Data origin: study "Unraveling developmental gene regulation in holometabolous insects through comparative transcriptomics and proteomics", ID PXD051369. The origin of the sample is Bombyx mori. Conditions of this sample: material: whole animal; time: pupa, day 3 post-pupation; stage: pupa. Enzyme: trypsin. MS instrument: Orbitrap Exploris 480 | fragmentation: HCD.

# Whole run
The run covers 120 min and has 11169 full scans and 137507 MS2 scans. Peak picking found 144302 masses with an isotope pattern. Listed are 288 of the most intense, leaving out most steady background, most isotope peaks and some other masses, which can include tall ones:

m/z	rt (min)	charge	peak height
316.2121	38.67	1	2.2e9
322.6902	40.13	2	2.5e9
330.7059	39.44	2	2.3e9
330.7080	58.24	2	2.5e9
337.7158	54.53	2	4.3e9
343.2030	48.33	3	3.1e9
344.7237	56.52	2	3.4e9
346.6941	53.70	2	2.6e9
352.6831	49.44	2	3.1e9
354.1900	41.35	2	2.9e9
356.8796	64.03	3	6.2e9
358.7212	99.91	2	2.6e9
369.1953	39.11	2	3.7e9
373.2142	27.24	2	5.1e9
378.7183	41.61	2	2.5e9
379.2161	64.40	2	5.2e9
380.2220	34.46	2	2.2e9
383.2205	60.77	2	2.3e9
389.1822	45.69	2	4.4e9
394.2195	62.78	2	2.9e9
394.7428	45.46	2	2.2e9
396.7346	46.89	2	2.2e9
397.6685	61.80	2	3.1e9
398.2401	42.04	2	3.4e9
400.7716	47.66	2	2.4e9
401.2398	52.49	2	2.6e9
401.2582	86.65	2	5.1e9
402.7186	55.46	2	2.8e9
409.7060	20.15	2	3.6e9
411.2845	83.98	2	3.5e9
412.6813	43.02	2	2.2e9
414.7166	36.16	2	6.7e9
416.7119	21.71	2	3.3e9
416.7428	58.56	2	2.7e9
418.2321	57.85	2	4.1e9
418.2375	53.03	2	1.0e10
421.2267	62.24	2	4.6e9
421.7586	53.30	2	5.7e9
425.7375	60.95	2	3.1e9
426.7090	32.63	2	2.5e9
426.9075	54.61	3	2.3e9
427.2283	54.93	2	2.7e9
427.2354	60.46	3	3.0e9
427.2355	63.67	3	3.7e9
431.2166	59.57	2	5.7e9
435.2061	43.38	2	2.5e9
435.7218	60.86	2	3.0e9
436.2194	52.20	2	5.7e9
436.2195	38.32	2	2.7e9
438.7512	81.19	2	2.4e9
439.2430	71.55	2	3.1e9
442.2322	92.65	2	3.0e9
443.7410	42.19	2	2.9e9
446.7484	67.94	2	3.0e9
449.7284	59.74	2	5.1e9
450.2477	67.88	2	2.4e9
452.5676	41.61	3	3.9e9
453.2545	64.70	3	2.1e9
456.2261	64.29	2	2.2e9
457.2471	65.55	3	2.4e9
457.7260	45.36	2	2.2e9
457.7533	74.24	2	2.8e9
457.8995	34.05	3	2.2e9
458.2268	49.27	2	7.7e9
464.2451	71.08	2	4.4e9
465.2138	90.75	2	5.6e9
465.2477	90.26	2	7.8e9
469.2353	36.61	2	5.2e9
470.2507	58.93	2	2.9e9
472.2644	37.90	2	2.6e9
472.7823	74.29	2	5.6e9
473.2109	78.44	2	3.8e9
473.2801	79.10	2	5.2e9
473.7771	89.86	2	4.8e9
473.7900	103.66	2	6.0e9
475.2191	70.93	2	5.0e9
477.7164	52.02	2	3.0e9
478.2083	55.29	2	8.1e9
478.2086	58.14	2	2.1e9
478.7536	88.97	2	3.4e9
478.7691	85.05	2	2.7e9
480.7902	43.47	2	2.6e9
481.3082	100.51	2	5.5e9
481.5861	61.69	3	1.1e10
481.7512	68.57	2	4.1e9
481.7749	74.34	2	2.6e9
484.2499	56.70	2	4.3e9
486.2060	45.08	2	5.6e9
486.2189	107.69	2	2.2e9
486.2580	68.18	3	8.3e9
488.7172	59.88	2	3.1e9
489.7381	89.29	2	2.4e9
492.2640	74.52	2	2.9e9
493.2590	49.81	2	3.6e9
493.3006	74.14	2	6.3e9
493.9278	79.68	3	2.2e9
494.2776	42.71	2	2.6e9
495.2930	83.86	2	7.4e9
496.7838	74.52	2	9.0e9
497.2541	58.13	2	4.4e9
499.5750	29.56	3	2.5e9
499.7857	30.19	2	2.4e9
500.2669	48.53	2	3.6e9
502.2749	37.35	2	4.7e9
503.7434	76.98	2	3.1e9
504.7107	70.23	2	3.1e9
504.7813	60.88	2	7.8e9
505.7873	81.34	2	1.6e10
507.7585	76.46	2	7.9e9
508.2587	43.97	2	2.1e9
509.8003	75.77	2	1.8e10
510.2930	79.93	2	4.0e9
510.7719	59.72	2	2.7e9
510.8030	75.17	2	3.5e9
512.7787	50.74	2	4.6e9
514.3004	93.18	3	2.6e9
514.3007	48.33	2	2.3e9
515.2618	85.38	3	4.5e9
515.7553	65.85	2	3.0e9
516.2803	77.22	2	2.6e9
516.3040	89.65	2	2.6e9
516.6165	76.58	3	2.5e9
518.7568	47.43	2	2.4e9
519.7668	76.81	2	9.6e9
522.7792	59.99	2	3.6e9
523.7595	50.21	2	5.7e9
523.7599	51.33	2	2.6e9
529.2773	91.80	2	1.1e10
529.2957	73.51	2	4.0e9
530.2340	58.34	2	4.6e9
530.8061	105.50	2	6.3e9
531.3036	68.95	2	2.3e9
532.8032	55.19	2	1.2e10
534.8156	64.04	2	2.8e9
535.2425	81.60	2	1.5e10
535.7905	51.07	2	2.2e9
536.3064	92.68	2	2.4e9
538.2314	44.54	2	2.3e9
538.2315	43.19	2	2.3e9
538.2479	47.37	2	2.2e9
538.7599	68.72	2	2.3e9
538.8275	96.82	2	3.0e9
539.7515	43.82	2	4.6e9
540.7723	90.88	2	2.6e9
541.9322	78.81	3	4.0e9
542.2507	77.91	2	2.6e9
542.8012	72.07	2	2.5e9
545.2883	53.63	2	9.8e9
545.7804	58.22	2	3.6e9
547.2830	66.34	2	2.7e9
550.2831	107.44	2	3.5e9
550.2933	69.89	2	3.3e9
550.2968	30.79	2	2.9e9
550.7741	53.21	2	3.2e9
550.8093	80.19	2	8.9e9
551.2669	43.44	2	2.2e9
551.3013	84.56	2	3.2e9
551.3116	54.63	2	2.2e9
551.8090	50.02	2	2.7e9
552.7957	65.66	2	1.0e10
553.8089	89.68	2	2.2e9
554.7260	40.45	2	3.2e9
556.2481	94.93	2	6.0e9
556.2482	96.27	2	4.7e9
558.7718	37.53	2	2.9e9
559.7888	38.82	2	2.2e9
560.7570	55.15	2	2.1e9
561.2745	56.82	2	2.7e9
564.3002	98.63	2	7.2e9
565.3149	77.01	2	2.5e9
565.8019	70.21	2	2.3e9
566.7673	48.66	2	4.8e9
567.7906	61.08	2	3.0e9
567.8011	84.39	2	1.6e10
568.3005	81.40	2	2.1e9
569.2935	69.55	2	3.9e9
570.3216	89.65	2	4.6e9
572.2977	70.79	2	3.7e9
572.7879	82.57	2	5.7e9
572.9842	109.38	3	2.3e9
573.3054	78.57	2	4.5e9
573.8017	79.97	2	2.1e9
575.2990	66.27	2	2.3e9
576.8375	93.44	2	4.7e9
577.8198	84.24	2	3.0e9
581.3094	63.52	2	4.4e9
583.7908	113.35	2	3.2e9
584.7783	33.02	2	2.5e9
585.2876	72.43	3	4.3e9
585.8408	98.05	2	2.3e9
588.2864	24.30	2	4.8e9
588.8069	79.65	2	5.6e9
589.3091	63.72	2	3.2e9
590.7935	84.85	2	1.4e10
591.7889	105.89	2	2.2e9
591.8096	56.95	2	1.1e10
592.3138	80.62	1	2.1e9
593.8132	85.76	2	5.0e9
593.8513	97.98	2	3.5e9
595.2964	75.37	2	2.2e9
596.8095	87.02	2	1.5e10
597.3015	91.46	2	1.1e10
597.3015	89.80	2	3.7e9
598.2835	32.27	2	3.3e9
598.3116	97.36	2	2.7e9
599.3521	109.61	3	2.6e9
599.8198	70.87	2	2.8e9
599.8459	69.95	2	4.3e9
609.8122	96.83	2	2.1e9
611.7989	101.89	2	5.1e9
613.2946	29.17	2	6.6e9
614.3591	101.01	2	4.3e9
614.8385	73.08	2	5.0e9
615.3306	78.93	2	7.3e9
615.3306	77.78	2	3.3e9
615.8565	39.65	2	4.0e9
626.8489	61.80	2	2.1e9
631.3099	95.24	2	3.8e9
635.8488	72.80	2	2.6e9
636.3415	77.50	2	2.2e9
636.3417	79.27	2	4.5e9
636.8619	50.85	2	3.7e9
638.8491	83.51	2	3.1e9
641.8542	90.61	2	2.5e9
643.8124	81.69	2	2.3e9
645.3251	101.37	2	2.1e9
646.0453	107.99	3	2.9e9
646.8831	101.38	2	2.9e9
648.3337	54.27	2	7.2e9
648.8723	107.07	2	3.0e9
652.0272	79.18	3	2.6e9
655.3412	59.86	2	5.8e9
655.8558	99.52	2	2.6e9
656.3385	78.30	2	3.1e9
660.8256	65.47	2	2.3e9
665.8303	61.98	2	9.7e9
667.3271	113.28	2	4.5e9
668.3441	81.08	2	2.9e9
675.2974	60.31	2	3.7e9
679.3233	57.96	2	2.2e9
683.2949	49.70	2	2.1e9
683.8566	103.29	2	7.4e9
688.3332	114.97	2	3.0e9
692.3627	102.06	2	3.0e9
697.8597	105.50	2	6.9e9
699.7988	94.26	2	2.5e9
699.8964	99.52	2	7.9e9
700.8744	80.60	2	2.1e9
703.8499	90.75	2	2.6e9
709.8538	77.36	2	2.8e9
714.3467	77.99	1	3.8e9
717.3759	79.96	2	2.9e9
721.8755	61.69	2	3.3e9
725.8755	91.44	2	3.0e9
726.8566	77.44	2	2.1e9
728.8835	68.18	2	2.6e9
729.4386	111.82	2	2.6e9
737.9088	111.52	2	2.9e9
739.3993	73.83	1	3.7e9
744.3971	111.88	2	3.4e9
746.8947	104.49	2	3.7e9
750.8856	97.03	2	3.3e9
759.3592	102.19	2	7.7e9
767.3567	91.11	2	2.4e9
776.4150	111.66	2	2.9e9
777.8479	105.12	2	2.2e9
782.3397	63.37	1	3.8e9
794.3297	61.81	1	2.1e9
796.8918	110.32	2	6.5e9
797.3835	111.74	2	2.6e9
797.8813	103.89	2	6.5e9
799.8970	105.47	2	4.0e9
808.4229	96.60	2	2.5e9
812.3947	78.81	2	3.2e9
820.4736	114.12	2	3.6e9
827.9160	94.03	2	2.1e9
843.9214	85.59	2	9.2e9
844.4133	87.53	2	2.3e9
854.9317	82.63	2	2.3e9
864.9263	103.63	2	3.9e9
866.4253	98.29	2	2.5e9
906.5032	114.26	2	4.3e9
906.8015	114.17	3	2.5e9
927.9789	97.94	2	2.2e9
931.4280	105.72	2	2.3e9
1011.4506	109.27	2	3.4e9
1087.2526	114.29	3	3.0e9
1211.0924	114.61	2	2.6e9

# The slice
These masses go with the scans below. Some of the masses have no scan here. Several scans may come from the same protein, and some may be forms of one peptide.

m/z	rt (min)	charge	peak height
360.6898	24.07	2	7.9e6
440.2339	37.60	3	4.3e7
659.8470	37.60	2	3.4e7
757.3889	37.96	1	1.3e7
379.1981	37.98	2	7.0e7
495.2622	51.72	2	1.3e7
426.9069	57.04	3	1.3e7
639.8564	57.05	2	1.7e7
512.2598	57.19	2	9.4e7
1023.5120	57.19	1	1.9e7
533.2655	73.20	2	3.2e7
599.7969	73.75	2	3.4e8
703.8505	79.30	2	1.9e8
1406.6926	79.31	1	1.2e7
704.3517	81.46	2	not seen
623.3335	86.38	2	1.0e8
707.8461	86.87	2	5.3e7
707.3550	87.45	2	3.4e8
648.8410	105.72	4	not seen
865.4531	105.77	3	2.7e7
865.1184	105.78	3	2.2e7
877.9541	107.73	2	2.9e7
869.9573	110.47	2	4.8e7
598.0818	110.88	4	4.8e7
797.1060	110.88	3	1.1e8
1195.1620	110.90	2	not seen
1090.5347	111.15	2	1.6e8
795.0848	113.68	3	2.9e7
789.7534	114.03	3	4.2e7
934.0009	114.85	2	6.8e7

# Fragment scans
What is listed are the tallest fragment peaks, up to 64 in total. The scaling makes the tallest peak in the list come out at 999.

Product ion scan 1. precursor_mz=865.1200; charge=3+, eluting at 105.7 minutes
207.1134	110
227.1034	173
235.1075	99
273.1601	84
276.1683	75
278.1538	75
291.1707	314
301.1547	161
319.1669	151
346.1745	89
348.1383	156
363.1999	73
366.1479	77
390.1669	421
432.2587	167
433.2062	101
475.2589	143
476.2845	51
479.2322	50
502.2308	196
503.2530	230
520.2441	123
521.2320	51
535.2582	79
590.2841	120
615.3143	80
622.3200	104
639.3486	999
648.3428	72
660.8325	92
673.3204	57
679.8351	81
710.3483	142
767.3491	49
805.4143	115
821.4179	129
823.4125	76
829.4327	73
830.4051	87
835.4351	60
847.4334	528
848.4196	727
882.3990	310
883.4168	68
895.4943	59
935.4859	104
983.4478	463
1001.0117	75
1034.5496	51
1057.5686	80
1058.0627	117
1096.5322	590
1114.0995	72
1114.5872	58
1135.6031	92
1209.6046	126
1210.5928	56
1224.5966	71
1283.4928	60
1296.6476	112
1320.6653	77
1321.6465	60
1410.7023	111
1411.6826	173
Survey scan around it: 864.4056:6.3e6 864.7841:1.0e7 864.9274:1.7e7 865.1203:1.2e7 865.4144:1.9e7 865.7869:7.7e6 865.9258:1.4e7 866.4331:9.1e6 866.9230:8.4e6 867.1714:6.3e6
Peptide call: FSMLIFRPHNDVTVSTVIQEMK isolated at M+1
ID confidence: very high, 99%
Matched peaks:
207.1134	a2
235.1075	b2
278.1538	y2
348.1383	b3-H2O
366.1479	b3
390.1669	y3-NH3
479.2322	b4
535.2582	y4
622.3200	b10^2+
648.3428	y5
679.8351	b11^2+
829.4327	b14^2+
895.4943	b7
935.4859	y8
1001.0117	y17^2+
1034.5496	y9
1057.5686	y18^2+
1058.0627	y18^2+ M+1
1114.0995	y19^2+
1135.6031	y10

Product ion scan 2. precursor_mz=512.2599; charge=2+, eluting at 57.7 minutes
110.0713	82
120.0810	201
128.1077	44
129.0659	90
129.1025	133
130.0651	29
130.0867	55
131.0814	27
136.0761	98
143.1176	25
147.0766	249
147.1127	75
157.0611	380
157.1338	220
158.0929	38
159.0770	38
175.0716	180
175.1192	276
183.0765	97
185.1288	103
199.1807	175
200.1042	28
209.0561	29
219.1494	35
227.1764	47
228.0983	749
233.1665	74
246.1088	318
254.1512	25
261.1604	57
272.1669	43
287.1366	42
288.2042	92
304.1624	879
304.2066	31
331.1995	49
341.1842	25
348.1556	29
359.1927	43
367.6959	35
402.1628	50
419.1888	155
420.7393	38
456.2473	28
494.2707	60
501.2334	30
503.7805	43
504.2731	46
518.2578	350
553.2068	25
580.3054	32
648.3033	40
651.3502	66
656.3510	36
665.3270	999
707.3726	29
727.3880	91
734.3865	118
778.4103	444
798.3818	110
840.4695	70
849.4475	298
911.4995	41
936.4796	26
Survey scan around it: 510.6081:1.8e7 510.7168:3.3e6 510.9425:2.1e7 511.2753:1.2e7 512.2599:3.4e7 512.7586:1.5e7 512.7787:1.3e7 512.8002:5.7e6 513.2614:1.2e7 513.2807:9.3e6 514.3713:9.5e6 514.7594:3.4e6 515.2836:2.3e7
Peptide call: SSALFVDER
ID confidence: very high, 99%
Matched peaks:
120.0810	F immonium
131.0814	int SA-CO
147.0766	a2
157.0611	b2-H2O
157.1338	int AL-CO
158.0929	y1-NH3
159.0770	int SA
175.0716	b2
175.1192	y1
185.1288	int AL
228.0983	b3-H2O
233.1665	int LF-CO
246.1088	b3
261.1604	int LF
287.1366	y2-NH3
304.1624	y2
331.1995	a4
341.1842	b4-H2O
359.1927	b4
402.1628	y3-NH3
419.1888	y3
501.2334	y4-NH3
518.2578	y4
648.3033	y5-NH3
665.3270	y5
778.4103	y6
849.4475	y7
936.4796	y8

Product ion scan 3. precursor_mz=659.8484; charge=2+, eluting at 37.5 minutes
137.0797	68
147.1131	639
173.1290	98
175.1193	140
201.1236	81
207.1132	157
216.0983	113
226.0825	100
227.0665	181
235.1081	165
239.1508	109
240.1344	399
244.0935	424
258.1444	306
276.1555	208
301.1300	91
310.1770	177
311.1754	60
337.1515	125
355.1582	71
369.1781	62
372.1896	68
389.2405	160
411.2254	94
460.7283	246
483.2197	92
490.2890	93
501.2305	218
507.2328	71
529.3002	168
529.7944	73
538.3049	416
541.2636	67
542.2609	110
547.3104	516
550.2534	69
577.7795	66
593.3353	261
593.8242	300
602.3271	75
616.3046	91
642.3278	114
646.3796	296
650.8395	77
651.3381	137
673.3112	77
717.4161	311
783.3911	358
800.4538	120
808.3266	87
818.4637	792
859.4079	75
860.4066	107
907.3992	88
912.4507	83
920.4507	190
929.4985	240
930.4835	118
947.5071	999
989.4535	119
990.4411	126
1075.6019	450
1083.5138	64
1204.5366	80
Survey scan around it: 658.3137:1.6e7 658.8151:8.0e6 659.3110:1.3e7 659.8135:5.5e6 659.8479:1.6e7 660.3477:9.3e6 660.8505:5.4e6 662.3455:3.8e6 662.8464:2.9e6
Peptide call: DQKETAVGTLEK
ID confidence: very high, 99%
Matched peaks:
147.1131	y1
216.0983	a2
226.0825	b2-H2O
227.0665	b2-NH3
244.0935	b2
258.1444	y2-H2O
276.1555	y2
355.1582	b3-NH3
372.1896	b3
389.2405	y3
483.2197	b4-H2O
490.2890	y4
501.2305	b4
529.3002	y5-H2O
529.7944	y10-NH3^2+
538.3049	y10^2+
547.3104	y5
593.8242	y11-NH3^2+
646.3796	y6
650.8395	parent-H2O^2+
651.3381	parent-NH3^2+
673.3112	b6
717.4161	y7
800.4538	y8-H2O
818.4637	y8
912.4507	b9-H2O
929.4985	y9-H2O
930.4835	y9-NH3
947.5071	y9
1075.6019	y10

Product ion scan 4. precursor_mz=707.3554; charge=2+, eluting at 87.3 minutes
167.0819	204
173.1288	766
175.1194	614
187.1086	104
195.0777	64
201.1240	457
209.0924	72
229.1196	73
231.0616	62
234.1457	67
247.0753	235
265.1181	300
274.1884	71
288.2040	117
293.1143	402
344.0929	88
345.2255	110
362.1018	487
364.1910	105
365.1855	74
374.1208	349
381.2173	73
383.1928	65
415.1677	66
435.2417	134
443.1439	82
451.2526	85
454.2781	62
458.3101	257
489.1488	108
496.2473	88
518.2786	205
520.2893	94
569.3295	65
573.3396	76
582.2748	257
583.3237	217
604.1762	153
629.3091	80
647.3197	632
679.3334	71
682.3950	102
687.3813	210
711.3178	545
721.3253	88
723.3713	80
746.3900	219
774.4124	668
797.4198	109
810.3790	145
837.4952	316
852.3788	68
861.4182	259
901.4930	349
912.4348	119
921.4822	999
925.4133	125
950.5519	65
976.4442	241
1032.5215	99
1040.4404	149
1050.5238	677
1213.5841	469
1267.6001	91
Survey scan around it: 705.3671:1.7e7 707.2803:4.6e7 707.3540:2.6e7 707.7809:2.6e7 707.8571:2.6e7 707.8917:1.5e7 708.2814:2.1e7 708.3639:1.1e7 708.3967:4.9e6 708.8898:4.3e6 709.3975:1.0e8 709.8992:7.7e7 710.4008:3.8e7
Peptide call: SLYEFSNDLAVR
ID confidence: very high, 99%
Matched peaks:
173.1288	a2
175.1194	y1
201.1240	b2
229.1196	int DL
265.1181	int YE-CO
274.1884	y2
293.1143	int YE
345.2255	y3
364.1910	b3
458.3101	y4
573.3396	y5
687.3813	y6
774.4124	y7
921.4822	y8
1032.5215	y9-H2O
1050.5238	y9
1213.5841	y10

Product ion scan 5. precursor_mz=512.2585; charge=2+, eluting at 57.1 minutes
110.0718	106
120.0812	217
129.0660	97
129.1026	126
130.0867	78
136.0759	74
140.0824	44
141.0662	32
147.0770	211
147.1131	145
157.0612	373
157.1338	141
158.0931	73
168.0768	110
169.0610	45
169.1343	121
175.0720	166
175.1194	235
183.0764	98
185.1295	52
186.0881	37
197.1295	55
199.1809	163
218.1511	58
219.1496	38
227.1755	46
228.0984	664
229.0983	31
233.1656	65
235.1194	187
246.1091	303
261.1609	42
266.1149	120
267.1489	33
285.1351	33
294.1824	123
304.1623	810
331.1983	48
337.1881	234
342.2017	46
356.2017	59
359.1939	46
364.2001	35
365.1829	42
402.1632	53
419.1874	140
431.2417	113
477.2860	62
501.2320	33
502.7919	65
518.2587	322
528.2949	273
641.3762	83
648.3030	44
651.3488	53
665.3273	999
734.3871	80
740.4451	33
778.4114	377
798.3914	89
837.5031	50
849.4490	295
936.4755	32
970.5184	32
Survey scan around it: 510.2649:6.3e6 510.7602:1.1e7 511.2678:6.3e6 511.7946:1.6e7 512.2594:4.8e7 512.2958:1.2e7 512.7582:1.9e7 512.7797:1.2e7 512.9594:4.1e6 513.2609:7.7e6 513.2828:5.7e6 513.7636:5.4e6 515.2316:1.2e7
The same precursor as scan 2. Shared peaks include scan 2's y1, y2, y3, y4, y5, y6, y7 and y8.
Peptide call: SSALFVDER
ID confidence: very high, 99%
Matched peaks:
120.0812	F immonium
147.0770	a2
157.0612	b2-H2O
157.1338	int AL-CO
158.0931	y1-NH3
175.0720	b2
175.1194	y1
185.1295	int AL
228.0984	b3-H2O
233.1656	int LF-CO
246.1091	b3
261.1609	int LF
304.1623	y2
331.1983	a4
359.1939	b4
402.1632	y3-NH3
419.1874	y3
501.2320	y4-NH3
518.2587	y4
648.3030	y5-NH3
665.3273	y5
778.4114	y6
849.4490	y7
936.4755	y8

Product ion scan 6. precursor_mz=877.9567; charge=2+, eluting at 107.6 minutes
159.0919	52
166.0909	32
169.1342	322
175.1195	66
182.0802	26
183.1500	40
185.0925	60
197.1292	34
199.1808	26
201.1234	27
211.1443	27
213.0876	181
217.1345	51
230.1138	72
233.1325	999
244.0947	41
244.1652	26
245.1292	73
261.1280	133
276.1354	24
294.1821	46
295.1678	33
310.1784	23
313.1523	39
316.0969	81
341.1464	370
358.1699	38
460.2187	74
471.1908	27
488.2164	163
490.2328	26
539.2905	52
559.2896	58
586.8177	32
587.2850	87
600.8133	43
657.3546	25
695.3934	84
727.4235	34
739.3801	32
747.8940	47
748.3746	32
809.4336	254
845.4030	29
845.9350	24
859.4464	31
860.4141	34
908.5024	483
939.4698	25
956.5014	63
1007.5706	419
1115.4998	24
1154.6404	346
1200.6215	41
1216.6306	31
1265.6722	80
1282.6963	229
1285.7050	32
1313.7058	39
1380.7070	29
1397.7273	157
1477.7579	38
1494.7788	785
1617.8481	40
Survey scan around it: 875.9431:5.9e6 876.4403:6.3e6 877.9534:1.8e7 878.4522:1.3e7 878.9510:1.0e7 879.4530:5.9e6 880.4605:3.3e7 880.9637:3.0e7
Peptide call: M[Oxidation]LPDQFVVNRPFLY
ID confidence: very high, 99%
Matched peaks:
182.0802	y1
183.1500	int LP-CO
185.0925	int PD-CO
197.1292	b2-CH4SO
211.1443	int LP
213.0876	int PD
217.1345	int PF-CO
233.1325	a2
244.0947	int DQ
245.1292	int PF
261.1280	b2
276.1354	int QF
294.1821	b3-CH4SO
295.1678	y2
341.1464	int PDQ
488.2164	int PDQF
490.2328	int DQFV
539.2905	y4
587.2850	int PDQFV
695.3934	y5
739.3801	y12-NH3^2+
747.8940	y12^2+
809.4336	y6
908.5024	y7
1007.5706	y8
1154.6404	y9
1216.6306	b10
1265.6722	y10-NH3
1282.6963	y10
1380.7070	y11-NH3
1397.7273	y11
1477.7579	y12-NH3
1494.7788	y12

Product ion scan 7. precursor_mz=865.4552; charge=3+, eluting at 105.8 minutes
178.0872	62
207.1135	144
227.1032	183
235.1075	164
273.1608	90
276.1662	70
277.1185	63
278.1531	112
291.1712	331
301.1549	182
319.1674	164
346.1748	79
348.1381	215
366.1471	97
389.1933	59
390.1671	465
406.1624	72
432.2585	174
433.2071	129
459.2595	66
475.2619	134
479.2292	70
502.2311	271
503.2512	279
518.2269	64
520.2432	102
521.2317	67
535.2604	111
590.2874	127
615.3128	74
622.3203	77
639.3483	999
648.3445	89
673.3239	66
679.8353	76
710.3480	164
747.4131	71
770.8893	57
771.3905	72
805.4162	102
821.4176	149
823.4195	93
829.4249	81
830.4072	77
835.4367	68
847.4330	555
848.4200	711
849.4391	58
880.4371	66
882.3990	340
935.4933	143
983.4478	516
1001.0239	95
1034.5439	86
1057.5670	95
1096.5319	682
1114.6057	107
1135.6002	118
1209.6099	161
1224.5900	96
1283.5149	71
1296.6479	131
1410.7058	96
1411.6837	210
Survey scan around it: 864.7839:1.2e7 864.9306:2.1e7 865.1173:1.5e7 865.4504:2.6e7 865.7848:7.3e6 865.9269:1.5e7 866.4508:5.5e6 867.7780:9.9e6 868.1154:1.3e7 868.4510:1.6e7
Peptide call: FSMLIFRPHNDVTVSTVIQEMK isolated at M+2
ID confidence: very high, 99%
Matched peaks:
207.1135	a2
235.1075	b2
278.1531	y2
348.1381	b3-H2O
366.1471	b3
390.1671	y3-NH3
479.2292	b4
502.2311	int IQEM
518.2269	y4-NH3
535.2604	y4
622.3203	b10^2+
648.3445	y5
679.8353	b11^2+
747.4131	y6
770.8893	b13-H2O^2+
771.3905	b13-NH3^2+
829.4249	b14^2+
849.4391	y15^2+
935.4933	y8
1001.0239	y17^2+
1034.5439	y9
1057.5670	y18^2+
1135.6002	y10

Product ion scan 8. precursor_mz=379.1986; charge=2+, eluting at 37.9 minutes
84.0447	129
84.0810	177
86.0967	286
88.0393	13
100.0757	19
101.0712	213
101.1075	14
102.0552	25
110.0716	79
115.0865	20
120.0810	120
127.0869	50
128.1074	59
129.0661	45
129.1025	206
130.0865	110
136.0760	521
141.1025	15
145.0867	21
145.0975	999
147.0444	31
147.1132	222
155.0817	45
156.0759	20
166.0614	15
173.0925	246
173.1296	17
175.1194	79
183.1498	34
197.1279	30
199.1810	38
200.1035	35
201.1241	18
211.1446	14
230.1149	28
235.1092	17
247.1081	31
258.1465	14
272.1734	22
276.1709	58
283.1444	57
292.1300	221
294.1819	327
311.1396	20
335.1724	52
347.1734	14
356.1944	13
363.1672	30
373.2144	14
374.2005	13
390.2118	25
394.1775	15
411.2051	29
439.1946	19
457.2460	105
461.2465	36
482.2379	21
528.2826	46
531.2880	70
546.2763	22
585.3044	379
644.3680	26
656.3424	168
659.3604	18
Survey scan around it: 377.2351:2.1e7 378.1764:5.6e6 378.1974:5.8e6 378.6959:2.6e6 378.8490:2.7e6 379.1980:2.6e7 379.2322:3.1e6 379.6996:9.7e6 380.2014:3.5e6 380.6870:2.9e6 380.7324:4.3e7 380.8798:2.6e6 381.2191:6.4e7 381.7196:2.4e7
Peptide call: TAGAYFK
ID confidence: very high, 99%
Matched peaks:
84.0810	K-NH3 immonium
101.0712	int AG-CO
101.1075	K immonium
120.0810	F immonium
129.0661	int AG
129.1025	y1-H2O
130.0865	y1-NH3
136.0760	Y immonium
145.0975	a2
147.1132	y1
155.0817	b2-H2O
173.0925	b2
200.1035	int AGA
230.1149	b3
235.1092	int AY
276.1709	y2-H2O
283.1444	b4-H2O
292.1300	int GAY
294.1819	y2
311.1396	int YF
363.1672	int AGAY
457.2460	y3
528.2826	y4
585.3044	y5
656.3424	y6

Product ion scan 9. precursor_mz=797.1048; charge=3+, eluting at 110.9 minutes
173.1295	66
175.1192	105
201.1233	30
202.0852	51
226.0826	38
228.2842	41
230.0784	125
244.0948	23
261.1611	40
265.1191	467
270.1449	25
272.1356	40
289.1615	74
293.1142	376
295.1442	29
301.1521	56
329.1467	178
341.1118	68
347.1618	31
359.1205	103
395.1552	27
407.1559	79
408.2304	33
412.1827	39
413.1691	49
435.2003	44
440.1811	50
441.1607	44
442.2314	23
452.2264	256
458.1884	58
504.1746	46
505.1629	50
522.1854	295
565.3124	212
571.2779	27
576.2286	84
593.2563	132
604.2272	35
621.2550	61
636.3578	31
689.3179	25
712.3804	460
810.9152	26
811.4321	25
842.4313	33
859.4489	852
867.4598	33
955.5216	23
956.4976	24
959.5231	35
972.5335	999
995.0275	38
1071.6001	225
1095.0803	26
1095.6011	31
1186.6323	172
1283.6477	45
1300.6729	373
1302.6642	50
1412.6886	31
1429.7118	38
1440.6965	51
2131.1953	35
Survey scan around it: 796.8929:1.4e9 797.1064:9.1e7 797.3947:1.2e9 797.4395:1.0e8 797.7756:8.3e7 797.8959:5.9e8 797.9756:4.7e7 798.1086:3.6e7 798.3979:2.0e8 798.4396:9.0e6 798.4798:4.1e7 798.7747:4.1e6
Peptide call: SISLAAILDSFHGAHSVAVQIPR
ID confidence: moderate, 65%
Not ruled out: another sequence or form - very low, 35%
Matched peaks:
173.1295	a2
175.1192	y1
201.1233	b2
270.1449	b3-H2O
636.3578	y12^2+
810.9152	y15^2+
867.4598	y16^2+
959.5231	y18^2+
995.0275	y19^2+
1095.0803	y21^2+
Probable co-eluting peptide: YENDVLFFIYNR, charge 2, m/z 796.89; its peaks: y2 289.1615, b2 293.1142, b3 407.1559, y3 452.2264, b4 522.1854, y4 565.3124, b5 621.2550, y5 712.3804, y6 859.4489, y7 972.5335, y8 1071.6001, y9 1186.6323, y10 1300.6729, y11 1429.7118

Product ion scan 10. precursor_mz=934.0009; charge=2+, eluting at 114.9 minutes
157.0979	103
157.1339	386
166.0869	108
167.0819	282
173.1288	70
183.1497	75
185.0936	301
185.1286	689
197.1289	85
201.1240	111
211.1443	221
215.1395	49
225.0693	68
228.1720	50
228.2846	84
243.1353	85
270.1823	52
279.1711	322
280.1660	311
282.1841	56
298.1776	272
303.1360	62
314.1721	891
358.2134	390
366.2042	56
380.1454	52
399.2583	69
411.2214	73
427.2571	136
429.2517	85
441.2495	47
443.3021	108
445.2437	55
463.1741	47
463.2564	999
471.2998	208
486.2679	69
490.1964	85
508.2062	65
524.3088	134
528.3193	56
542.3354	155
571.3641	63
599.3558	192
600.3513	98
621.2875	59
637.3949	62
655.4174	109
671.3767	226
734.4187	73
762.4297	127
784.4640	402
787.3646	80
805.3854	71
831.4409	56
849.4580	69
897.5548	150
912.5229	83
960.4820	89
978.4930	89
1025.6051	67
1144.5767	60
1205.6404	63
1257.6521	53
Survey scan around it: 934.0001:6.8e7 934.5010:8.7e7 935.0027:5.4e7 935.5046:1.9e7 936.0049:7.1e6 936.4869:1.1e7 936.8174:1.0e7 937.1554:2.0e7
Peptide call: ALEIPLFIGAYSEPSLF
ID confidence: very high, 99%
Matched peaks:
157.0979	int PS-CO
157.1339	a2
166.0869	y1
167.0819	int PS-H2O
173.1288	int SL-CO
183.1497	int IP-CO
185.0936	int PS
185.1286	b2
201.1240	int SL
211.1443	int IP
215.1395	int LE-CO
243.1353	int LE
279.1711	y2
280.1660	int PSL-H2O
298.1776	int PSL
314.1721	b3
358.2134	int PLF
366.2042	y3
380.1454	int YSE
427.2571	b4
445.2437	y4-H2O
463.2564	y4
471.2998	int IPLF
524.3088	b5
528.3193	int PLFIG
599.3558	int PLFIGA
637.3949	b6
784.4640	b7
897.5548	b8
1025.6051	b10

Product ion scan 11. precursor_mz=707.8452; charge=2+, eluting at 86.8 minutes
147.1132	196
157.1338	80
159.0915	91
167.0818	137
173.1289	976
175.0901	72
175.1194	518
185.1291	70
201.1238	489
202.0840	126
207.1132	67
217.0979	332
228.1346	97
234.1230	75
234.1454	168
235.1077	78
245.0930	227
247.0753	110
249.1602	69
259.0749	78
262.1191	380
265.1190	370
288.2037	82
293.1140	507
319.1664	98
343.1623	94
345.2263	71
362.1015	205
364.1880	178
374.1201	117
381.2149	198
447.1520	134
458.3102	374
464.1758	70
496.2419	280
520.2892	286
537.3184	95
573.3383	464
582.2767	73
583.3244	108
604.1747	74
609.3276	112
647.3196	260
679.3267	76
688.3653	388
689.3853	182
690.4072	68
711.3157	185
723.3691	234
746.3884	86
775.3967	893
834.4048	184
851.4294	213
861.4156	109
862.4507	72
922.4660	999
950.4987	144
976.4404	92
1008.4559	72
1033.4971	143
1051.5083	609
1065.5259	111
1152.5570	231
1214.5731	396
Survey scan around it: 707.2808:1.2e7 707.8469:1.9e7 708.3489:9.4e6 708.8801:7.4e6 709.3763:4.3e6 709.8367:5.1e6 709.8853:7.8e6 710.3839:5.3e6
Compared with scan 4, the neutral mass is about 0.98 Da heavier. Recurring here: that scan's b2, b3, y1, y3, y4 and y5. Moved by the same mass: scan 4's y6 to 688.3653, y7 to 775.3967, y8 to 922.4660, y9 to 1051.5083, y10 to 1214.5731.
Peptide call: SLYEFSN[Deamidated]DLAVR
ID confidence: very high, 99%
Matched peaks:
157.1338	int LA-CO
173.1289	a2
175.1194	y1
185.1291	int LA
201.1238	b2
207.1132	int FS-CO
217.0979	int FS-H2O
235.1077	int FS
265.1190	int YE-CO
293.1140	int YE
345.2263	y3
364.1880	b3
458.3102	y4
573.3383	y5
688.3653	y6
775.3967	y7
922.4660	y8
1033.4971	y9-H2O
1051.5083	y9
1214.5731	y10

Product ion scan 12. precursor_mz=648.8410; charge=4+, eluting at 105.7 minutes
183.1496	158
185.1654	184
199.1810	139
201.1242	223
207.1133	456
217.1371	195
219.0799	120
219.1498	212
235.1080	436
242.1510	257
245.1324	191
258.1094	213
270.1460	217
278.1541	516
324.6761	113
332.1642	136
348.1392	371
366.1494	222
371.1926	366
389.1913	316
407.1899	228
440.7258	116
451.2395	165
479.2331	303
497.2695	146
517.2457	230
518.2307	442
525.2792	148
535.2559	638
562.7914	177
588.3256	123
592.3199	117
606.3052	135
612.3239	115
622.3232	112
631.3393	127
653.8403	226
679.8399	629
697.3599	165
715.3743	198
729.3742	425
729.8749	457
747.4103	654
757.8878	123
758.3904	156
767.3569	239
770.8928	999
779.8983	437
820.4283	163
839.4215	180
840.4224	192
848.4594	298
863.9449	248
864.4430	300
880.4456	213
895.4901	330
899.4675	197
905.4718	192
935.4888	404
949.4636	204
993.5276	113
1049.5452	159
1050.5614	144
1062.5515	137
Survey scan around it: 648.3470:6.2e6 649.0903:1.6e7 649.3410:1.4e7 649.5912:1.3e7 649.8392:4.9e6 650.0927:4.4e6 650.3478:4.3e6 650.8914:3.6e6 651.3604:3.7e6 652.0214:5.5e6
Peptide call: FSMLIFRPHNDVTVSTVIQEMK
ID confidence: very high, 99%
Matched peaks:
201.1242	int VT
207.1133	a2
217.1371	int ML-CO
219.0799	int SM
235.1080	b2
242.1510	int IQ
245.1324	int ML
258.1094	int QE
278.1541	y2
324.6761	y5^2+
332.1642	int SML
348.1392	b3-H2O
366.1494	b3
371.1926	int IQE
451.2395	a4
479.2331	b4
517.2457	y4-H2O
518.2307	y4-NH3
535.2559	y4
592.3199	b5
622.3232	b10^2+
679.8399	b11^2+
729.3742	b12^2+
729.8749	b12^2+ M+1
747.4103	y6
770.8928	b13-H2O^2+
779.8983	b13^2+
820.4283	b14-H2O^2+
840.4224	y15-H2O^2+
848.4594	y7
863.9449	b15-H2O^2+
864.4430	b15-NH3^2+
895.4901	b7
935.4888	y8

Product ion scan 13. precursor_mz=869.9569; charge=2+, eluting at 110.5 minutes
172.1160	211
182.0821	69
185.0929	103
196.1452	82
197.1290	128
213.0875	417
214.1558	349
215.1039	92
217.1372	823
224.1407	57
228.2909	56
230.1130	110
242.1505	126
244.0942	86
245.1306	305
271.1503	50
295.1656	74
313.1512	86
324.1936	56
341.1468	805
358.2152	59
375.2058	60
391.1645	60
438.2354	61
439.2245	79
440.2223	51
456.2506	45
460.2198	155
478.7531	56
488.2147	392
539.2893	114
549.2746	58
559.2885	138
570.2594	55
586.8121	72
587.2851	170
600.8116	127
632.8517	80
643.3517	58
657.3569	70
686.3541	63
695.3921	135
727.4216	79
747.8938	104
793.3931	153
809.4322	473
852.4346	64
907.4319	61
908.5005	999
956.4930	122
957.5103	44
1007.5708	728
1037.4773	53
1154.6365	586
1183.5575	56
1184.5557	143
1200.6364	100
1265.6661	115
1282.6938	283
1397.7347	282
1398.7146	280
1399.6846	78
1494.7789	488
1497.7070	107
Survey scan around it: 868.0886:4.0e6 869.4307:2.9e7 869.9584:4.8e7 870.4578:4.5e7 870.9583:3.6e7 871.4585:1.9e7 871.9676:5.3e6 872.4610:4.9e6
Against scan 6, the neutral mass is about 16.00 Da lighter. Shared peaks include scan 6's y6, y7, y8, y9, y10, y11, y12 and y12^2+. Moved by the same mass: scan 6's b2 to 245.1306, b10 to 1200.6364.
Peptide call: MLPDQFVVNRPFLY
ID confidence: very high, 99%
Matched peaks:
182.0821	y1
185.0929	int PD-CO
213.0875	int PD
217.1372	a2
244.0942	int DQ
245.1306	b2
271.1503	int NR
295.1656	y2
341.1468	int PDQ
358.2152	int PFL
375.2058	int QFV
391.1645	int DQF
488.2147	int PDQF
539.2893	y4
587.2851	int PDQFV
600.8116	b10^2+
686.3541	int PDQFVV
695.3921	y5
747.8938	y12^2+
809.4322	y6
908.5005	y7
1007.5708	y8
1154.6365	y9
1200.6364	b10
1265.6661	y10-NH3
1282.6938	y10
1397.7347	y11
1494.7789	y12

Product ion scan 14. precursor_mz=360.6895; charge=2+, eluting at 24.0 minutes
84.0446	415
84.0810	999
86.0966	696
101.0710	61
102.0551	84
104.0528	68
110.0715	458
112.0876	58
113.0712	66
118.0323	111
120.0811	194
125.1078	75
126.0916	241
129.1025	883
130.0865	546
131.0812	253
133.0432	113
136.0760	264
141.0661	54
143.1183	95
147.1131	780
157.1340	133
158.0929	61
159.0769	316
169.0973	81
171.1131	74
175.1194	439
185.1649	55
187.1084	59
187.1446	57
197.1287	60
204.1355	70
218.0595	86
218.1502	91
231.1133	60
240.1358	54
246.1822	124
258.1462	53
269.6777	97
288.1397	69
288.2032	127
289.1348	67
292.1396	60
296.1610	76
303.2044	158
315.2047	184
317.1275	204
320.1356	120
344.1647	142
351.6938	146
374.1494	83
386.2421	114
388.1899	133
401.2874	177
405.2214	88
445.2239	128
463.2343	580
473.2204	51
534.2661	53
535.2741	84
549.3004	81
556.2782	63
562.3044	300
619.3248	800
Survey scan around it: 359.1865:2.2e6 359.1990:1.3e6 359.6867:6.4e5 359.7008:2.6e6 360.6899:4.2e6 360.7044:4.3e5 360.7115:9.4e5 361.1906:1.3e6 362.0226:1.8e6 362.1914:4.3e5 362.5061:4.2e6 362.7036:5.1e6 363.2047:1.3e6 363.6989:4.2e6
Peptide call: TGVC[Carbamidomethyl]GVK
ID confidence: very high, 98%
Matched peaks:
84.0810	K-NH3 immonium
129.1025	y1-H2O
130.0865	y1-NH3
131.0812	a2
133.0432	C(cam) immonium
141.0661	b2-H2O
147.1131	y1
159.0769	b2
240.1358	b3-H2O
246.1822	y2
258.1462	b3
303.2044	y3
317.1275	int GVC[Carbamidomethyl]
374.1494	int GVC[Carbamidomethyl]G
445.2239	y4-H2O
463.2343	y4
562.3044	y5
619.3248	y6

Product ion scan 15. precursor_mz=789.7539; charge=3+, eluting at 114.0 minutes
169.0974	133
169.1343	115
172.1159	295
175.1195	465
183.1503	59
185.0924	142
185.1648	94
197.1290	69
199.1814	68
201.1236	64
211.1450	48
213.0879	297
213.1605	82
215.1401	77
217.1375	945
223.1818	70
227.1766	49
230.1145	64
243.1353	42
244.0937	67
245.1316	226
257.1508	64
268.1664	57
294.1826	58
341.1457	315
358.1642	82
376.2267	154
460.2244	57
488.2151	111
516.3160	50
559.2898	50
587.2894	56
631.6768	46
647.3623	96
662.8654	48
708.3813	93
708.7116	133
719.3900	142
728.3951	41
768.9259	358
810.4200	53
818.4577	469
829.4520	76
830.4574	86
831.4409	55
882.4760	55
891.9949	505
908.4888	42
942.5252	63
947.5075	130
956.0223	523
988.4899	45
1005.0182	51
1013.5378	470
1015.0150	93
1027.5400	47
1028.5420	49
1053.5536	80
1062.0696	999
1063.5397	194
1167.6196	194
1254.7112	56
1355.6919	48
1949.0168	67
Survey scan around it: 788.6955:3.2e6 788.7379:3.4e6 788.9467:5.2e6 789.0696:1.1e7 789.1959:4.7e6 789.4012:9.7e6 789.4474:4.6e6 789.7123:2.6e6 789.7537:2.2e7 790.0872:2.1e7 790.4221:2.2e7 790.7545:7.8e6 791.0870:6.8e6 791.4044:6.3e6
Against scan 13, this peptide measures about 628.34 Da heavier. The peaks in common include scan 13's b2. Moved by the same mass, divided by the ion's charge: scan 13's y1 to 810.4200 (y6 here), y4 to 1167.6196 (y9 here), y12^2+ to 1062.0696 (y17^2+ here).
Peptide call: MLPDQFVVNRPFLYMIIDR
ID confidence: very high, 99%
Matched peaks:
175.1195	y1
183.1503	int LP-CO
185.0924	int PD-CO
199.1814	int II-CO
211.1450	int LP
213.0879	int PD
217.1375	a2
227.1766	int II
244.0937	int DQ
245.1316	b2
341.1457	int PDQ
488.2151	int PDQF
516.3160	y4
647.3623	y5
708.3813	y17^3+
708.7116	y17^3+ M+1
719.3900	y11^2+
768.9259	y12^2+
810.4200	y6
818.4577	y13^2+
891.9949	y14^2+
947.5075	y15-NH3^2+
956.0223	y15^2+
1005.0182	y16-NH3^2+
1013.5378	y16^2+
1053.5536	y8-NH3
1062.0696	y17^2+
1167.6196	y9

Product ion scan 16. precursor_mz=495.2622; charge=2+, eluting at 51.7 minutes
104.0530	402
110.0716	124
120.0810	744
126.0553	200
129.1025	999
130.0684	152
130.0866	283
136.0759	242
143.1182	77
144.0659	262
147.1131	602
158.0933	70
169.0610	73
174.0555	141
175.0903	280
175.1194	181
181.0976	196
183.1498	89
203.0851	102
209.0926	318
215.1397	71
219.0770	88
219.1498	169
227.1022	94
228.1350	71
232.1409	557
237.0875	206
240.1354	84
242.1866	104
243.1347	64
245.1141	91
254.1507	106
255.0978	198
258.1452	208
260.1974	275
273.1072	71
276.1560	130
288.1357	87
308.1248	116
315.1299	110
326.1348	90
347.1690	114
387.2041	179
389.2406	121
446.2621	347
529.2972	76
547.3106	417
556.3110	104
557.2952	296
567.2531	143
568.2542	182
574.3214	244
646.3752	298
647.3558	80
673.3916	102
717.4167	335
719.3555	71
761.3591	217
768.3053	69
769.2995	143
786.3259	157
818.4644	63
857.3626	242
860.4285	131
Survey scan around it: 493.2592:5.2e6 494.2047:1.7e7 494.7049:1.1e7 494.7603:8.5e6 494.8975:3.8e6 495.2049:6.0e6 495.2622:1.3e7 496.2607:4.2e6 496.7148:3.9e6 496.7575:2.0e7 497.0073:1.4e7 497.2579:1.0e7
Compared with scan 3, the neutral mass is about 329.17 Da lighter. Recurring here: that scan's y1, y2, y3, y5, y6, y7 and y8.
Peptide call: [Acetyl]-ETAVGTLEK
ID confidence: high, 85%
Not ruled out: another sequence or form - very low, 15%
Matched peaks:
129.1025	y1-H2O
130.0866	y1-NH3
144.0659	a1
147.1131	y1
228.1350	int AVG
245.1141	a2
255.0978	b2-H2O
258.1452	y2-H2O
273.1072	b2
276.1560	y2
326.1348	b3-H2O
389.2406	y3
529.2972	y5-H2O
547.3106	y5
646.3752	y6
717.4167	y7
818.4644	y8

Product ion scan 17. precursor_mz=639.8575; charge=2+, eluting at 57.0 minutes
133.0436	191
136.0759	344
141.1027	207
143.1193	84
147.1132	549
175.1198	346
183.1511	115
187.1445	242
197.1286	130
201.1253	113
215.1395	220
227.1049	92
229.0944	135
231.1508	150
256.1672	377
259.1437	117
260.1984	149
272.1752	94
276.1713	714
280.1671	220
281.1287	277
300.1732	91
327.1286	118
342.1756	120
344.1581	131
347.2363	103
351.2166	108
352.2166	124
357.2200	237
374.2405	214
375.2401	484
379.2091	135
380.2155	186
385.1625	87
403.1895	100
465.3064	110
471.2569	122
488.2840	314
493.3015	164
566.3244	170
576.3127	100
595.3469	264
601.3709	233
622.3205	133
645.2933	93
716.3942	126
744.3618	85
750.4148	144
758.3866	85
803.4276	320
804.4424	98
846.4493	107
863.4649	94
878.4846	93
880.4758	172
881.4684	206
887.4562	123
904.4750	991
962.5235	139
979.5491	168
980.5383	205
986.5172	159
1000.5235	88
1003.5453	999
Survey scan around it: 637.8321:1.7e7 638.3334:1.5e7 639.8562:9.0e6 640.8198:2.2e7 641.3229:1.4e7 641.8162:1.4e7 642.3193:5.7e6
Peptide call: FKVTSDINNLK
ID confidence: very high, 99%
Matched peaks:
147.1132	y1
201.1253	int VT
229.0944	int NN
259.1437	b2-NH3
260.1984	y2
276.1713	b2
342.1756	int INN
374.2405	y3
375.2401	b3
471.2569	y4-NH3
488.2840	y4
566.3244	y10^2+
601.3709	y5
716.3942	y6
803.4276	y7
887.4562	b8-H2O
904.4750	y8
986.5172	y9-NH3
1003.5453	y9

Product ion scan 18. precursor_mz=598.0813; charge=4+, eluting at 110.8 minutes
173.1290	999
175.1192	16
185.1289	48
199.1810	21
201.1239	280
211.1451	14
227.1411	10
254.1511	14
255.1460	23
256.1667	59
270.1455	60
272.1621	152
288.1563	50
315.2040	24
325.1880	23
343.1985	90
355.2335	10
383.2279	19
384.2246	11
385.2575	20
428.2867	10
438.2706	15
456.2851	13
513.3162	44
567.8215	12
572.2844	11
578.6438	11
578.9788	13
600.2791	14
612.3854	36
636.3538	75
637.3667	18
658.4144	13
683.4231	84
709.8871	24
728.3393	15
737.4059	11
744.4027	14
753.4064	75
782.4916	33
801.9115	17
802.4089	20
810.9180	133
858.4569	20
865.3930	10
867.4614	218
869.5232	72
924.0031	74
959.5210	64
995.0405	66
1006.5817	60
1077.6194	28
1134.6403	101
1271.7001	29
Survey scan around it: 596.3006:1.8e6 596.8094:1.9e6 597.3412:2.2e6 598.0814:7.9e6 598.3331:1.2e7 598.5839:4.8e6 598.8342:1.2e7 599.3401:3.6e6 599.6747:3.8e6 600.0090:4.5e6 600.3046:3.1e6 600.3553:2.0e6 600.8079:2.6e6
Peptide call: SISLAAILDSFHGAHSVAVQIPR
ID confidence: very high, 99%
Matched peaks:
173.1290	a2
175.1192	y1
185.1289	int LA
201.1239	b2
211.1451	int IP
254.1511	int SLA-H2O
255.1460	y2-NH3
256.1667	int LAA
270.1455	b3-H2O
272.1621	int SLA
288.1563	b3
343.1985	int SLAA
383.2279	b4-H2O
385.2575	y3
438.2706	int VQIP
513.3162	y4
567.8215	y11^2+
578.6438	y16^3+
578.9788	y16^3+ M+1
612.3854	y5
636.3538	y12^2+
683.4231	y6
709.8871	y13^2+
744.4027	y14-H2O^2+
753.4064	y14^2+
782.4916	y7
801.9115	y15-H2O^2+
802.4089	y15-NH3^2+
810.9180	y15^2+
858.4569	y16-H2O^2+
867.4614	y16^2+
869.5232	y8
924.0031	y17^2+
959.5210	y18^2+
995.0405	y19^2+
1006.5817	y9
1077.6194	y10
1134.6403	y11
1271.7001	y12

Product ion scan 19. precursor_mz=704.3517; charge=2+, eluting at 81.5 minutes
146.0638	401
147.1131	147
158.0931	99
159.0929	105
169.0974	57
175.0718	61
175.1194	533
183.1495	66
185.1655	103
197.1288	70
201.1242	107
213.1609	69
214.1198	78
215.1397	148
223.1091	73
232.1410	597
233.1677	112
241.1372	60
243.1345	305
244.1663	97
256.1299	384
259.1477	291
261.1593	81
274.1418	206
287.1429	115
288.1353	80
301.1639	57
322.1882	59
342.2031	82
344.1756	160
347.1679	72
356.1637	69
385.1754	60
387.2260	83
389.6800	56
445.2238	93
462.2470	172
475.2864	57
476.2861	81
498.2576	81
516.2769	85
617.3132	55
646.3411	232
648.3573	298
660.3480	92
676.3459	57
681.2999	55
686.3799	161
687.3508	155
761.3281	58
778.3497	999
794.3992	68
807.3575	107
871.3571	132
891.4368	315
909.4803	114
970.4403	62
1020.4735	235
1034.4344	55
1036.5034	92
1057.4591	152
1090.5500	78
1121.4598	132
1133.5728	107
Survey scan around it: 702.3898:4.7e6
Peptide call: SSVLELPYGNDGR isolated at M+1
ID confidence: very high, 99%
Matched peaks:
158.0931	y1-NH3
175.0718	b2
175.1194	y1
185.1655	int VL-CO
213.1609	int VL
215.1397	int LE-CO
232.1410	y2
243.1345	int LE
256.1299	b3-H2O
274.1418	b3
342.2031	int VLE
347.1679	y3
387.2260	b4
389.6800	y7^2+
498.2576	b5-H2O
681.2999	y6
761.3281	y7-NH3
778.3497	y7
891.4368	y8
1020.4735	y9
1133.5728	y10

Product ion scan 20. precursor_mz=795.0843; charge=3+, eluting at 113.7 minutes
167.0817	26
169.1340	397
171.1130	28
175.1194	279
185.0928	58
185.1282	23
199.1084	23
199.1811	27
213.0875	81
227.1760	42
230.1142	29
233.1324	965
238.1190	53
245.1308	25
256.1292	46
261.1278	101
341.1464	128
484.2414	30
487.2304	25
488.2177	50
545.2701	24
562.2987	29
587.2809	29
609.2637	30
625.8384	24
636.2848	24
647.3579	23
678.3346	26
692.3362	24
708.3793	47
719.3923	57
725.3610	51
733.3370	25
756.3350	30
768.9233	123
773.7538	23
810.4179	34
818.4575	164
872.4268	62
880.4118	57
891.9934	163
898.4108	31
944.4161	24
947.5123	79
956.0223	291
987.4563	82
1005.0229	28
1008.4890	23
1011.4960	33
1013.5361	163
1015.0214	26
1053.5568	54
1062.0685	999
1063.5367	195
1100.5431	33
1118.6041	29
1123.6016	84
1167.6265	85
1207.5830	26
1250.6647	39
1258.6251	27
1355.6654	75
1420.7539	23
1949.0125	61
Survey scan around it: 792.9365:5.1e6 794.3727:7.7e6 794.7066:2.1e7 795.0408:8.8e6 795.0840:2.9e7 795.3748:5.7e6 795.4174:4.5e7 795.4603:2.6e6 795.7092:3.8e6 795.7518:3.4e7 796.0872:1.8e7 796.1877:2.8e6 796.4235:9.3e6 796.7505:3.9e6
Relative to scan 15, the neutral mass is about 15.99 Da heavier. The peaks in common include scan 15's y11^2+, y12^2+, y13^2+, y14^2+, y15^2+, y16^2+, y17^2+ and y17^3+. Moved by the same mass: that scan's b2 to 261.1278.
Peptide call: M[Oxidation]LPDQFVVNRPFLYMIIDR
ID confidence: very high, 99%
Matched peaks:
175.1194	y1
185.0928	int PD-CO
199.1811	int II-CO
213.0875	int PD
227.1760	int II
233.1324	a2
245.1308	int PF
261.1278	b2
341.1464	int PDQ
488.2177	int PDQF
587.2809	int PDQFV
647.3579	y5
708.3793	y17^3+
719.3923	y11^2+
768.9233	y12^2+
773.7538	parent-CH4SO^3+
810.4179	y6
818.4575	y13^2+
891.9934	y14^2+
947.5123	y15-NH3^2+
956.0223	y15^2+
1005.0229	y16-NH3^2+
1013.5361	y16^2+
1053.5568	y8-NH3
1062.0685	y17^2+
1118.6041	y18^2+
1167.6265	y9
1420.7539	y11-NH3

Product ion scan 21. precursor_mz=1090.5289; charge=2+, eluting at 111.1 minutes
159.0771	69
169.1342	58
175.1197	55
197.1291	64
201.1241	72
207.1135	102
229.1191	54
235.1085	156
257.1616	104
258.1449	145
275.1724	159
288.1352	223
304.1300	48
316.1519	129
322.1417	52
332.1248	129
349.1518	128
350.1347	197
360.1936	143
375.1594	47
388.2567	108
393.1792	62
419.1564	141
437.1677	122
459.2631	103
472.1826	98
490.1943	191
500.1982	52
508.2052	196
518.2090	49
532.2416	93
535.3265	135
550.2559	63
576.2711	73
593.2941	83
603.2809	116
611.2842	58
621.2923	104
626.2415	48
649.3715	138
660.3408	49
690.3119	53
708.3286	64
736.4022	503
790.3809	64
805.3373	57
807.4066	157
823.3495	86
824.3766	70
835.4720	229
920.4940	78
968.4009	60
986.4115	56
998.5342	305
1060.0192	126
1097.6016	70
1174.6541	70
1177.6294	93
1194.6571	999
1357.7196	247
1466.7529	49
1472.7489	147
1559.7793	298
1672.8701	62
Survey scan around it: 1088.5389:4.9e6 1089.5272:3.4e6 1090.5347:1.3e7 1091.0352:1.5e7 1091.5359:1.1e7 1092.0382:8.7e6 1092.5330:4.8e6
Peptide call: ASFSDLSDYPVYVSNFIQK
ID confidence: very high, 99%
Matched peaks:
159.0771	b2
169.1342	int PV-CO
197.1291	int PV
201.1241	int LS
207.1135	int SF-CO
229.1191	int DL
235.1085	int SF
257.1616	y2-H2O
258.1449	y2-NH3
275.1724	y2
288.1352	b3-H2O
304.1300	int SFS-H2O
316.1519	int SDL
322.1417	int SFS
332.1248	int FSD-H2O
349.1518	int SNF
350.1347	int FSD
360.1936	int YPV
388.2567	y3
393.1792	b4
437.1677	int SFSD
459.2631	int PVYV
490.1943	b5-H2O
508.2052	b5
535.3265	y4
593.2941	a6
603.2809	b6-H2O
621.2923	b6
649.3715	y5
660.3408	int PVYVSN
690.3119	b7-H2O
708.3286	b7
736.4022	y6
805.3373	b8-H2O
823.3495	b8
835.4720	y7
968.4009	b9-H2O
986.4115	b9
998.5342	y8
1097.6016	y9
1177.6294	y10-NH3
1194.6571	y10
1357.7196	y11
1472.7489	y12
1559.7793	y13
1672.8701	y14

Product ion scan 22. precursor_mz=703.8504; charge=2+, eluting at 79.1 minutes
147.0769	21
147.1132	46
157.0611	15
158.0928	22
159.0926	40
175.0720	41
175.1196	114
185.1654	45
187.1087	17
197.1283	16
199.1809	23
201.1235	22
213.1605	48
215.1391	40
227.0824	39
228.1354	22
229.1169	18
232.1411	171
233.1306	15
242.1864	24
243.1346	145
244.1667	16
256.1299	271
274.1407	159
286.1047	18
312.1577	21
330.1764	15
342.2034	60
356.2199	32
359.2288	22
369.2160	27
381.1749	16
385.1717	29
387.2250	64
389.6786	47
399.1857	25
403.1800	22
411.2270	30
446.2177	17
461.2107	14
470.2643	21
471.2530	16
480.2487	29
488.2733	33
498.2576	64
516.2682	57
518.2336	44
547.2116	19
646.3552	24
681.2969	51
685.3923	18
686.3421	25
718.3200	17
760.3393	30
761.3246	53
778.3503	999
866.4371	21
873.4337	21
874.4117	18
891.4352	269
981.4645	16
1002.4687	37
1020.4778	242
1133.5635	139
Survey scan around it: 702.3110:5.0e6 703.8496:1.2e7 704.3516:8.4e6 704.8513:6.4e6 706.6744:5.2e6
Peptide call: SSVLELPYGNDGR
ID confidence: very high, 99%
Matched peaks:
147.0769	a2
157.0611	b2-H2O
158.0928	y1-NH3
175.0720	b2
175.1196	y1
185.1654	int VL-CO
187.1087	int SV
213.1605	int VL
215.1391	int LE-CO
232.1411	y2
243.1346	int LE
256.1299	b3-H2O
274.1407	b3
342.2034	int VLE
356.2199	int LEL
359.2288	a4
369.2160	b4-H2O
387.2250	b4
389.6786	y7^2+
446.2177	y8^2+
461.2107	y4
488.2733	a5
498.2576	b5-H2O
516.2682	b5
518.2336	y5
681.2969	y6
760.3393	y7-H2O
761.3246	y7-NH3
778.3503	y7
874.4117	y8-NH3
891.4352	y8
1002.4687	y9-H2O
1020.4778	y9
1133.5635	y10

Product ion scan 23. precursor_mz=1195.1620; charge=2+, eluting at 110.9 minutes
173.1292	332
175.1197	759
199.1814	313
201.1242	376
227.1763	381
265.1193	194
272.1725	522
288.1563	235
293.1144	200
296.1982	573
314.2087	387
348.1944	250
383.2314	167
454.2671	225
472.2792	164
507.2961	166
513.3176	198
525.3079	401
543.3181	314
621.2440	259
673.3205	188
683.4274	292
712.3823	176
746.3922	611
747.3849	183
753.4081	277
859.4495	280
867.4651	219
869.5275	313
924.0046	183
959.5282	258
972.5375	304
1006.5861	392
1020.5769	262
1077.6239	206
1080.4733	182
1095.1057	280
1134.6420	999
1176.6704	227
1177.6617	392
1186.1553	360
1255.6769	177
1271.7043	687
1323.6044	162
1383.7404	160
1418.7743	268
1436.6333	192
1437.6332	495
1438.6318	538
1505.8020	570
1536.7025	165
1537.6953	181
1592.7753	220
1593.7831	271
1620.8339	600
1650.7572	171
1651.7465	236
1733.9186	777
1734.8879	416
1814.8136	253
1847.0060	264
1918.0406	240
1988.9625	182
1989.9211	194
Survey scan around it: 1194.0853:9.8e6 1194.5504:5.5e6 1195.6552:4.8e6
The same neutral mass as scan 18, at another charge and at about the same time. Recurring here: that scan's y9, y10, y11, y12, y14^2+, y16^2+, y17^2+ and y18^2+.
Peptide call: SISLAAILDSFHGAHSVAVQIPR
ID confidence: high, 90%
Matched peaks:
173.1292	a2
175.1197	y1
199.1814	int IL-CO
201.1242	b2
227.1763	int IL
272.1725	y2
288.1563	b3
296.1982	int ISL-H2O
314.2087	int ISL
383.2314	b4-H2O
454.2671	b5-H2O
472.2792	b5
513.3176	y4
525.3079	b6-H2O
543.3181	b6
683.4274	y6
753.4081	y14^2+
867.4651	y16^2+
869.5275	y8
924.0046	y17^2+
959.5282	y18^2+
1006.5861	y9
1077.6239	y10
1095.1057	y21^2+
1134.6420	y11
1186.1553	parent-H2O^2+
1255.6769	b12
1271.7043	y12
1383.7404	b14
1418.7743	y13
1505.8020	y14
1620.8339	y15
1733.9186	y16
1847.0060	y17
1918.0406	y18

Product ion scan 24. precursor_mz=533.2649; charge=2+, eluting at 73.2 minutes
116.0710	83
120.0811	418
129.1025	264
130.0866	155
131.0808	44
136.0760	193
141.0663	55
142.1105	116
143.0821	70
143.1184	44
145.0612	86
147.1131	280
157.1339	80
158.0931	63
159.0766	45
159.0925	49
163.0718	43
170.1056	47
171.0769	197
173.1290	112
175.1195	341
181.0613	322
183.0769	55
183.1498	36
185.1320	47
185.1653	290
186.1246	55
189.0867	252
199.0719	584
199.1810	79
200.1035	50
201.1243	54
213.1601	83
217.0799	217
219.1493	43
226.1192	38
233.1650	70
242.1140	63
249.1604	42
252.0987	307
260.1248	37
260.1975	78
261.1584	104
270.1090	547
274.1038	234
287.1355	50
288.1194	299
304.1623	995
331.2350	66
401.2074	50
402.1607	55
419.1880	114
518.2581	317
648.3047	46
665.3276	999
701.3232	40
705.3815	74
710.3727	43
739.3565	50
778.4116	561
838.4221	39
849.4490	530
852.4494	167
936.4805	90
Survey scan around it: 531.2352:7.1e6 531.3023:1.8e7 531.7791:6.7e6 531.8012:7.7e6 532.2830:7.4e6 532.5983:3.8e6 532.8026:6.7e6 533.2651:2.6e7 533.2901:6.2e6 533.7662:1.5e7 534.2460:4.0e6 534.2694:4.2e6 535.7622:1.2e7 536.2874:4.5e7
Compared with scan 2, the neutral mass is about 42.01 Da heavier. Shared peaks include scan 2's y1, y2, y3, y4, y5, y6, y7 and y8. Moved by the same mass: scan 2's b2 to 217.0799, b3 to 288.1194, b4 to 401.2074.
Peptide call: [Acetyl]-SSALFVDER
ID confidence: high, 90%
Matched peaks:
120.0811	F immonium
131.0808	int SA-CO
141.0663	int SA-H2O
158.0931	y1-NH3
159.0766	int SA
175.1195	y1
189.0867	a2
199.0719	b2-H2O
217.0799	b2
233.1650	int LF-CO
260.1248	a3
261.1584	int LF
270.1090	b3-H2O
287.1355	y2-NH3
288.1194	b3
304.1623	y2
401.2074	b4
402.1607	y3-NH3
419.1880	y3
518.2581	y4
648.3047	y5-NH3
665.3276	y5
778.4116	y6
849.4490	y7
936.4805	y8

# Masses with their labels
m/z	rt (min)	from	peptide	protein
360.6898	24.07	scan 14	TGVC[Carbamidomethyl]GVK	Serpin-7 (C0J8F8)
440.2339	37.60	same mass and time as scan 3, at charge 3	DQKETAVGTLEK	Serpin-7 (C0J8F8)
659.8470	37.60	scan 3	DQKETAVGTLEK	Serpin-7 (C0J8F8)
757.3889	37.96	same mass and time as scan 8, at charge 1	TAGAYFK	Serpin-7 (C0J8F8)
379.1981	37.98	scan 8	TAGAYFK	Serpin-7 (C0J8F8)
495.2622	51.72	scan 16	[Acetyl]-ETAVGTLEK	Serpin-7 (C0J8F8)
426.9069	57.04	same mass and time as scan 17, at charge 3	FKVTSDINNLK	Serpin-7 (C0J8F8)
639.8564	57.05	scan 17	FKVTSDINNLK	Serpin-7 (C0J8F8)
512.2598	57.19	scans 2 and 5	SSALFVDER	Serpin-7 (C0J8F8)
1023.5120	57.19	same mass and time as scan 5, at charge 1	SSALFVDER	Serpin-7 (C0J8F8)
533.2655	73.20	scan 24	[Acetyl]-SSALFVDER	Serpin-7 (C0J8F8)
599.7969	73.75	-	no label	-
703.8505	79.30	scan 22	SSVLELPYGNDGR	Serpin-7 (C0J8F8)
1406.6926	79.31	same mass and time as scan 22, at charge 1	SSVLELPYGNDGR	Serpin-7 (C0J8F8)
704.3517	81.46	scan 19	SSVLELPYGNDGR isolated at M+1	Serpin-7 (C0J8F8)
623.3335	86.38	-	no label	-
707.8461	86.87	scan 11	SLYEFSN[Deamidated]DLAVR	Serpin-7 (C0J8F8)
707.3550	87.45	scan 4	SLYEFSNDLAVR	Serpin-7 (C0J8F8)
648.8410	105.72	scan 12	FSMLIFRPHNDVTVSTVIQEMK	Serpin-7 (C0J8F8)
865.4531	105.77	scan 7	FSMLIFRPHNDVTVSTVIQEMK isolated at M+2	Serpin-7 (C0J8F8)
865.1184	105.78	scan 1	FSMLIFRPHNDVTVSTVIQEMK isolated at M+1	Serpin-7 (C0J8F8)
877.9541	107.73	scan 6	M[Oxidation]LPDQFVVNRPFLY	Serpin-7 (C0J8F8)
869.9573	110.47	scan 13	MLPDQFVVNRPFLY	Serpin-7 (C0J8F8)
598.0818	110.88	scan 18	SISLAAILDSFHGAHSVAVQIPR	Serpin-7 (C0J8F8)
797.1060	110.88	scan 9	SISLAAILDSFHGAHSVAVQIPR (uncertain)	Serpin-7 (C0J8F8), if the peptide is right
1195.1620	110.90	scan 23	SISLAAILDSFHGAHSVAVQIPR	Serpin-7 (C0J8F8)
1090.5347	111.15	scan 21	ASFSDLSDYPVYVSNFIQK	Serpin-7 (C0J8F8)
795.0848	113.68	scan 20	M[Oxidation]LPDQFVVNRPFLYMIIDR	Serpin-7 (C0J8F8)
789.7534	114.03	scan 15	MLPDQFVVNRPFLYMIIDR	Serpin-7 (C0J8F8)
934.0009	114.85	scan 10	ALEIPLFIGAYSEPSLF	Serpin-7 (C0J8F8)

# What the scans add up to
- Scans 1, 2, 3, 4, 5, 6, 7, 8, 10, 11, 12, 13, 14, 15, 16, 17, 18, 19, 20, 21, 22, 23 and 24: 14 peptides of Serpin-7 (100272173, C0J8F8). These scans cover residues 25-31, 33-44, 101-121, 135-141, 237-305, 322-340 and 364-399 of its 399 residues. Scan 9 may belong here too.